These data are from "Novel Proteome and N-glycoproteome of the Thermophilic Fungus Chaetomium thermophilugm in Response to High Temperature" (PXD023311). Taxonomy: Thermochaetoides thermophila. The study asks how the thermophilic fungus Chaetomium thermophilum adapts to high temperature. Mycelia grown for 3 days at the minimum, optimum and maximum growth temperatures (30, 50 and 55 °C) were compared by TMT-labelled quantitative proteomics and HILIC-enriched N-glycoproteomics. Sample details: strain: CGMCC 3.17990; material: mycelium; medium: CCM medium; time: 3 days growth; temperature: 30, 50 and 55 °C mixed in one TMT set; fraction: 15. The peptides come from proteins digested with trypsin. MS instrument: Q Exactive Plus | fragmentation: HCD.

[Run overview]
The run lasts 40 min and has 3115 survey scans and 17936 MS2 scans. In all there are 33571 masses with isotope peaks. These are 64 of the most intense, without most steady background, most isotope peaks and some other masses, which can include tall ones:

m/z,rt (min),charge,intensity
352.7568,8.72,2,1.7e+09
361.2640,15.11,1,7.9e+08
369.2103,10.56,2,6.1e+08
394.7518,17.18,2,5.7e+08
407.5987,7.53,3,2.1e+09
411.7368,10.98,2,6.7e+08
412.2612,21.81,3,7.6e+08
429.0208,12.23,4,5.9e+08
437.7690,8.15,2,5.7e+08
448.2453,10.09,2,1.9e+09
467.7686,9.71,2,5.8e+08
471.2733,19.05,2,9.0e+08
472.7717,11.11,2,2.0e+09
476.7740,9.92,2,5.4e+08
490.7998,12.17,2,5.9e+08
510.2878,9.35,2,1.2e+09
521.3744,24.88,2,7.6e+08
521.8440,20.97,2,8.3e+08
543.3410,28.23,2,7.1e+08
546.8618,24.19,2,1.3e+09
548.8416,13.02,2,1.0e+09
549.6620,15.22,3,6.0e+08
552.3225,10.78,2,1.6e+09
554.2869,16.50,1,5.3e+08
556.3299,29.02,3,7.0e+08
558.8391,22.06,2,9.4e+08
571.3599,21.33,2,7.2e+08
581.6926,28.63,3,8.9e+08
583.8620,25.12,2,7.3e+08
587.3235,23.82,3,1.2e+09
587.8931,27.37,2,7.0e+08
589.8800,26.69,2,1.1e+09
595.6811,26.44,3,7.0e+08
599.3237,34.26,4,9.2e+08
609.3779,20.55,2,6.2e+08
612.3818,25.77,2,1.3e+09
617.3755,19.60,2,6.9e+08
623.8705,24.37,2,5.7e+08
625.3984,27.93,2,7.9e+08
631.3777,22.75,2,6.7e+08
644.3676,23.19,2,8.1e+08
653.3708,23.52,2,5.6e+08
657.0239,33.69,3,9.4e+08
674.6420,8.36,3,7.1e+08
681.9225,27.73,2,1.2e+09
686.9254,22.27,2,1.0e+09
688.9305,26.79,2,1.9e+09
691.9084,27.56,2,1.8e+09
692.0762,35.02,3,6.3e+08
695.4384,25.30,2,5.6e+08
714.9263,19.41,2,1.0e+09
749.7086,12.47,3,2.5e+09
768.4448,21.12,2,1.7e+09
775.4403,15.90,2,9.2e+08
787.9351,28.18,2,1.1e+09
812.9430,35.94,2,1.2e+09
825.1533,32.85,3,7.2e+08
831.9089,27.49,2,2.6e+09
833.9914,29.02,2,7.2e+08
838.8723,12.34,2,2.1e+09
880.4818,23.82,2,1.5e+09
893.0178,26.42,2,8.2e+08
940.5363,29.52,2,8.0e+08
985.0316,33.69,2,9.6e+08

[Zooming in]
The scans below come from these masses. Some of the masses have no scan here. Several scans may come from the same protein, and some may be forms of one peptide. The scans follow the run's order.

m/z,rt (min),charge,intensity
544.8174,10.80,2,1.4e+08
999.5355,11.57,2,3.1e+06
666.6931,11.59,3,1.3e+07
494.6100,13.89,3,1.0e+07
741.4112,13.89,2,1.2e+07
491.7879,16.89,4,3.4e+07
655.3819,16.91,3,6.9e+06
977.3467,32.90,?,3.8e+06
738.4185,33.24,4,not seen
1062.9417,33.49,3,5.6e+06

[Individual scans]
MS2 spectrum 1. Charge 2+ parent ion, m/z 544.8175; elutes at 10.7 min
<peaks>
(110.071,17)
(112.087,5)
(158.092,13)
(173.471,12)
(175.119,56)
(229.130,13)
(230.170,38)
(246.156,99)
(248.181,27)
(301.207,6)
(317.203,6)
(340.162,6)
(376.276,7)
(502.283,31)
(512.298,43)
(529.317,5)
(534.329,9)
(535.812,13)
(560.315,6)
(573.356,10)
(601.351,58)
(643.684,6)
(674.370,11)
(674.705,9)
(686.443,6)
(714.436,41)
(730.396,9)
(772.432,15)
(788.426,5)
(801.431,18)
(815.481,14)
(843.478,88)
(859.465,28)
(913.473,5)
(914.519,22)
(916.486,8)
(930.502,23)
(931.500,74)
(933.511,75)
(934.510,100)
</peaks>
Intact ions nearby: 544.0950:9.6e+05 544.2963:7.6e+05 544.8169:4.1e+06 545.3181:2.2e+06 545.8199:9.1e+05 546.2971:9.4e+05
Peak labels:
246.156,y2
843.478,b6
601.351,b4
175.119,y1
714.436,b5
230.170,tag ion
502.283,b3
914.519,b7
772.432,y7
815.481,a6
535.812,precursor-18^2+
158.092,y1-17
229.130,y2-17
573.356,a4
317.203,b1
686.443,a5
112.087,imm. R-17
Candidate peptides:
1. (tmt)-SGQVLEAR	firm
Source protein: Vacuolar proton pump subunit B (CTHT_0005300, G0RY39, Chaetomium thermophilum)

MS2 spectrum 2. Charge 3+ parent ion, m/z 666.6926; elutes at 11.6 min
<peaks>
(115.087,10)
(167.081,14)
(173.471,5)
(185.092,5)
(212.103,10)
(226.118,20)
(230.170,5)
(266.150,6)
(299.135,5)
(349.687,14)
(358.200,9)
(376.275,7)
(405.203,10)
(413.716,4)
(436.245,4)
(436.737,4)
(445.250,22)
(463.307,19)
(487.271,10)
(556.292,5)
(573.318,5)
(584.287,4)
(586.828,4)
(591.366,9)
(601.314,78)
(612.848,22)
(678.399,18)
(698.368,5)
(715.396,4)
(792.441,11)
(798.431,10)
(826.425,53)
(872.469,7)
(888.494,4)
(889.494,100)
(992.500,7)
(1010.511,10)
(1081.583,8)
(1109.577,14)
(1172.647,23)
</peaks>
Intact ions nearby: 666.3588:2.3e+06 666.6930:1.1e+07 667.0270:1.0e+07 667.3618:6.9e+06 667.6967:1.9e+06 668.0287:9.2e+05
Peak labels:
889.494,y6
601.314,b4
826.425,b6
1172.647,y9
445.250,y6^2+
226.118,internal PQ
463.307,y2
678.399,y4
1109.577,b9
167.081,internal PS-18
792.441,y5
798.431,a6
1010.511,b8
487.271,b3
212.103,internal NP
591.366,y3
1081.583,a9
376.275,y1
992.500,b8-18
872.469,y6-17
230.170,tag ion
573.318,a4
698.368,b5
299.135,internal PNS
185.092,internal PS
436.737,y6-17^2+
436.245,y6-18^2+
586.828,y9^2+
584.287,b4-17
Candidate peptides:
1. (tmt)-AGENPQPSVPNSQSK(tmt)	firm
Source protein: Uracil catabolism protein (CTHT_0027580, G0S764, Chaetomium thermophilum)

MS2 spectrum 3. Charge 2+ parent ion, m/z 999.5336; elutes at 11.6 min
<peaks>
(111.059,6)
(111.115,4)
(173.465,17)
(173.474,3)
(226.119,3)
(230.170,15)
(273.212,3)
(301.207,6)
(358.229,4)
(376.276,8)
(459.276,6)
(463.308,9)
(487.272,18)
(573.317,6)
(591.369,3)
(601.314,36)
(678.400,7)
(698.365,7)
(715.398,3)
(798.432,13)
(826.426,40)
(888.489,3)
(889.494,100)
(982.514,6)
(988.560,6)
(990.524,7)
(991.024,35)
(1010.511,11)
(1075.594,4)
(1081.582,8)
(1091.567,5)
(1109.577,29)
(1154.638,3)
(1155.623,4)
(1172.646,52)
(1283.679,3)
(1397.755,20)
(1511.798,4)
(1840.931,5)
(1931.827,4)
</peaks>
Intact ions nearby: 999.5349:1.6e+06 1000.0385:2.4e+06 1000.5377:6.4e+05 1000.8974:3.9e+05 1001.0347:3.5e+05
The same neutral mass as scan 2, in a different charge state and at about the same time. The peaks in common include that scan's b8, b9, y1, y2, y3, y4, y6 and y9.
Peak labels:
889.494,y6
1172.646,y9
826.426,b6
601.314,b4
991.024,precursor-17^2+
1109.577,b9
1397.755,y11
487.272,b3
230.170,tag ion
798.432,a6
1010.511,b8
463.308,y2
376.276,y1
1081.582,a9
678.400,y4
990.524,precursor-18^2+
698.365,b5
573.317,a4
301.207,b1
459.276,a3
982.514,a8
988.560,y7
1091.567,b9-18
358.229,b2
1511.798,y12
1155.623,y9-17
1075.594,y8
591.369,y3
273.212,a1
226.119,internal PQ
1154.638,y9-18
1283.679,y10-17
Candidate peptides:
1. (tmt)-AGENPQPSVPNSQSK(tmt)	firm
Source protein: Uracil catabolism protein (CTHT_0027580, G0S764, Chaetomium thermophilum)

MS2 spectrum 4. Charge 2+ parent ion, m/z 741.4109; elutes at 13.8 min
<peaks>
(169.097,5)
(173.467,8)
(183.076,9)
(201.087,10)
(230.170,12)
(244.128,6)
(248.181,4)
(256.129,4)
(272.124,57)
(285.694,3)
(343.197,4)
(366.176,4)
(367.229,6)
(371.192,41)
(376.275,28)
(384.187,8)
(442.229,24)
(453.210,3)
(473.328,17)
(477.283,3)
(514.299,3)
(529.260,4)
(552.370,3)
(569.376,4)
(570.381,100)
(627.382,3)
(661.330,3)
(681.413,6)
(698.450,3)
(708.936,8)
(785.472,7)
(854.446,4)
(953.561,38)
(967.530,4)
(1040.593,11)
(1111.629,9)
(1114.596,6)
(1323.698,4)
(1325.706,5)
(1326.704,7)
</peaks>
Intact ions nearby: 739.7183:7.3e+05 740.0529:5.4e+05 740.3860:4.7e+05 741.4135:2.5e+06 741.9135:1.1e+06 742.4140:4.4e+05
Peak labels:
570.381,y3
272.124,b3
371.192,b4
953.561,y7
376.275,y1
442.229,b5
473.328,y2
230.170,tag ion
1040.593,y8
201.087,b2
1111.629,y9
183.076,b2-18
384.187,internal PASQ
785.472,y5
681.413,y4-17
244.128,a3
169.097,internal PA
256.129,internal ASP
343.197,a4
529.260,b6
552.370,y3-18
477.283,y7^2+
Candidate peptides:
1. (ac)-SAAVASPASQPPK(tmt)	firm
Source protein: Putative mitochondrial carrier protein (CTHT_0008520, G0S028, Chaetomium thermophilum)

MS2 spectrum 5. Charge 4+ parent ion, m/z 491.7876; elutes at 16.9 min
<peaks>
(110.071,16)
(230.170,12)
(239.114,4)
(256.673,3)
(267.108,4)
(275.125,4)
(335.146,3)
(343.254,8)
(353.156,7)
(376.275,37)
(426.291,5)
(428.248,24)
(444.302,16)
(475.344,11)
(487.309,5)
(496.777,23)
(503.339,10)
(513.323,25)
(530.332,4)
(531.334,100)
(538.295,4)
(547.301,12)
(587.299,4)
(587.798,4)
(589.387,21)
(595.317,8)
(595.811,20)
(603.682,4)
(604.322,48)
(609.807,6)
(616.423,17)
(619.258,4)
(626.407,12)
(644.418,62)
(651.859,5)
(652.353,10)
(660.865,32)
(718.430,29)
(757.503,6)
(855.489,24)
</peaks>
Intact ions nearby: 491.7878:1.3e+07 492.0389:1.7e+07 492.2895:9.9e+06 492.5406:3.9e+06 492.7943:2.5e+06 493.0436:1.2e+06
Peak labels:
531.334,b3
644.418,b4
604.322,y8^2+
376.275,y1
660.865,y9^2+
718.430,y4
513.323,b3-18
855.489,y5
428.248,y5^2+
496.777,y6^2+
589.387,y3
595.811,y8-17^2+
616.423,a4
444.302,b2
110.071,imm. H
626.407,b4-18
230.170,tag ion
547.301,y7^2+
475.344,y2
652.353,y9-17^2+
503.339,a3
595.317,y8-18^2+
343.254,b1
353.156,internal NTH
757.503,b5
426.291,b2-18
651.859,y9-18^2+
275.125,internal HH
239.114,internal TH
267.108,internal HE
538.295,y7-18^2+
335.146,internal NTH-18
Candidate peptides:
1. (tmt)-LTSIINTHHENVK(tmt)	firm
Source protein: Glycerol-3-phosphate dehydrogenase [NAD(+)] (CTHT_0056030, G0SC59, Chaetomium thermophilum)

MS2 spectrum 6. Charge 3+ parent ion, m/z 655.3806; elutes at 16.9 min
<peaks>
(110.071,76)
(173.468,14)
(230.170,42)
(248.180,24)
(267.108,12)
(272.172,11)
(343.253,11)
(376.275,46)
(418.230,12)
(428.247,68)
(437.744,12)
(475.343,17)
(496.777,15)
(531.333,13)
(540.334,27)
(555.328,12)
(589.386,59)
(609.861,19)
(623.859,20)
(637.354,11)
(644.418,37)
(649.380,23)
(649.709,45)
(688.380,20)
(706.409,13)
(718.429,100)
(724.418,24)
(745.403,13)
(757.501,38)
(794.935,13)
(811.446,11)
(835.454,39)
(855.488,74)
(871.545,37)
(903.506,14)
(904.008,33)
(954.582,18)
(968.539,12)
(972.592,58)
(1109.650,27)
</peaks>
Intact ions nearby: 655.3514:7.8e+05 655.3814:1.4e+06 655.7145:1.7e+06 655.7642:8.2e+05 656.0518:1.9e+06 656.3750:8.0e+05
The same neutral mass as scan 5, at another charge and at about the same time. Shared peaks include that scan's b5, y1, y2, y3, y4, y5, y5^2+ and y6^2+.
Peak labels:
718.429,y4
110.071,imm. H
855.488,y5
428.247,y5^2+
589.386,y3
972.592,b7
376.275,y1
649.709,precursor-17^3+
230.170,tag ion
757.501,b5
871.545,b6
644.418,b4
1109.650,b8
649.380,precursor-18^3+
623.859,b9^2+
688.380,b10^2+
954.582,b7-18
475.343,y2
496.777,y6^2+
531.333,b3
745.403,b11^2+
794.935,b12^2+
267.108,internal HE
555.328,b8^2+
343.253,b1
811.446,y12^2+
Candidate peptides:
1. (tmt)-LTSIINTHHENVK(tmt)	firm
Source protein: Glycerol-3-phosphate dehydrogenase [NAD(+)] (CTHT_0056030, G0SC59, Chaetomium thermophilum)

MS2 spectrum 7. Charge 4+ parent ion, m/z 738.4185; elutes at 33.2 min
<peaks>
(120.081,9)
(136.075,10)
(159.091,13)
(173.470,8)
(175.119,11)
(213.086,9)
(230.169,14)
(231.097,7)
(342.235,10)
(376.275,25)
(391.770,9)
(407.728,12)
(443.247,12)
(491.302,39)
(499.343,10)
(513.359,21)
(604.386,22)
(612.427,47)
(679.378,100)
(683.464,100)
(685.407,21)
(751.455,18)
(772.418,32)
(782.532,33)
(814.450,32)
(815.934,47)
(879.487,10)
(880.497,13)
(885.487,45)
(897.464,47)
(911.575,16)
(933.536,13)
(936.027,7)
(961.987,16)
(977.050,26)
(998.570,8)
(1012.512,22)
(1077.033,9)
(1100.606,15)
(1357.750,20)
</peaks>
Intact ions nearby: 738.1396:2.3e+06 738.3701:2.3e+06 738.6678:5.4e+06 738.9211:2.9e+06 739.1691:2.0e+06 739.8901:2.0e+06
Peak labels:
885.487,b7
491.302,y2
814.450,b6
977.050,y13^2+
376.275,y1
604.386,y3
685.407,b5
751.455,y4
1100.606,b17^2+
230.169,tag ion
880.497,y5
933.536,y12^2+
443.247,internal LSLE
499.343,b3
879.487,b13^2+
120.081,imm. F
998.570,b8
936.027,b14^2+
Candidate peptides:
1. (tmt)-AVVGEEALSAEDK(tmt)LSLEFLDK(tmt)	firm
Source protein: Vacuolar proton pump subunit B (CTHT_0005300, G0RY39, Chaetomium thermophilum)

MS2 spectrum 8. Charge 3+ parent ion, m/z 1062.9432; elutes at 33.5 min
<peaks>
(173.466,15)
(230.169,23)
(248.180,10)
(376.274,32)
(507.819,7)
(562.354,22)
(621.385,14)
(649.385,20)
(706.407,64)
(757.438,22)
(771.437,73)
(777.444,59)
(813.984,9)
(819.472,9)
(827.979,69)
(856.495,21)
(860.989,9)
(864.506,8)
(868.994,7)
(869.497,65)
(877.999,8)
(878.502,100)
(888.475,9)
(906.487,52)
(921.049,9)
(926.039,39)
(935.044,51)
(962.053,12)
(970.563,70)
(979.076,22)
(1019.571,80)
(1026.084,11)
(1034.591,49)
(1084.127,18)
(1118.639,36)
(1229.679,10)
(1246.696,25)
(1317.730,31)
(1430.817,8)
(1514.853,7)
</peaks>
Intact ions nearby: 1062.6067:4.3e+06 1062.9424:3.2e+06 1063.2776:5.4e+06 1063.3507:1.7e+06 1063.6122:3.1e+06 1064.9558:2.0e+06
Peak labels:
878.502,b12^2+
1019.571,y7
771.437,b10^2+
970.563,b14^2+
827.979,b11^2+
869.497,b12-18^2+
706.407,y4
777.444,y5
906.487,y6
935.044,b13^2+
1034.591,b15^2+
926.039,b13-18^2+
1118.639,y8
376.274,y1
1317.730,y10
1246.696,y9
230.169,tag ion
562.354,y2
757.438,y12-18^2+
649.385,y3
1084.127,b16^2+
621.385,b7^2+
962.053,b14-17^2+
1026.084,b15-17^2+
1229.679,y9-17
888.475,y6-18
819.472,b11-17^2+
1430.817,y11
507.819,b5^2+
Candidate peptides:
1. (tmt)-ALK(tmt)NELNGNELTLAQVLEAGSWK(tmt) via the M+1 peak	firm
Source protein: Uracil catabolism protein (CTHT_0027580, G0S764, Chaetomium thermophilum)

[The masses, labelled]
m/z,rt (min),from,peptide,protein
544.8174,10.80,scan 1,(tmt)-SGQVLEAR,Vacuolar proton pump subunit B (G0RY39)
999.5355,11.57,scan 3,(tmt)-AGENPQPSVPNSQSK(tmt),Uracil catabolism protein (G0S764)
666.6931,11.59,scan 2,(tmt)-AGENPQPSVPNSQSK(tmt),Uracil catabolism protein (G0S764)
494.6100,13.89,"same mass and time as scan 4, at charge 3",(ac)-SAAVASPASQPPK(tmt),Putative mitochondrial carrier protein (G0S028)
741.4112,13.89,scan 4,(ac)-SAAVASPASQPPK(tmt),Putative mitochondrial carrier protein (G0S028)
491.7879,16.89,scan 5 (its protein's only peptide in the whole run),(tmt)-LTSIINTHHENVK(tmt),Glycerol-3-phosphate dehydrogenase [NAD(+)] (G0SC59) (rests on one peptide)
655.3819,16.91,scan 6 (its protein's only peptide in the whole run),(tmt)-LTSIINTHHENVK(tmt),Glycerol-3-phosphate dehydrogenase [NAD(+)] (G0SC59) (rests on one peptide)
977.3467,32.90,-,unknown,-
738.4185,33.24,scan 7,(tmt)-AVVGEEALSAEDK(tmt)LSLEFLDK(tmt),Vacuolar proton pump subunit B (G0RY39)
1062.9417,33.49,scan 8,(tmt)-ALK(tmt)NELNGNELTLAQVLEAGSWK(tmt) via the M+1 peak,Uracil catabolism protein (G0S764)

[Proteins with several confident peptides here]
- Scans 1 and 7: 2 peptides of Vacuolar proton pump subunit B (CTHT_0005300, G0RY39, Chaetomium thermophilum). These scans cover residues 54-61 and 412-432 of its 510 residues.
- Scans 2, 3 and 8: 2 peptides of Uracil catabolism protein (CTHT_0027580, G0S764, Chaetomium thermophilum). These scans cover residues 13-27 and 498-520 of its 547 residues.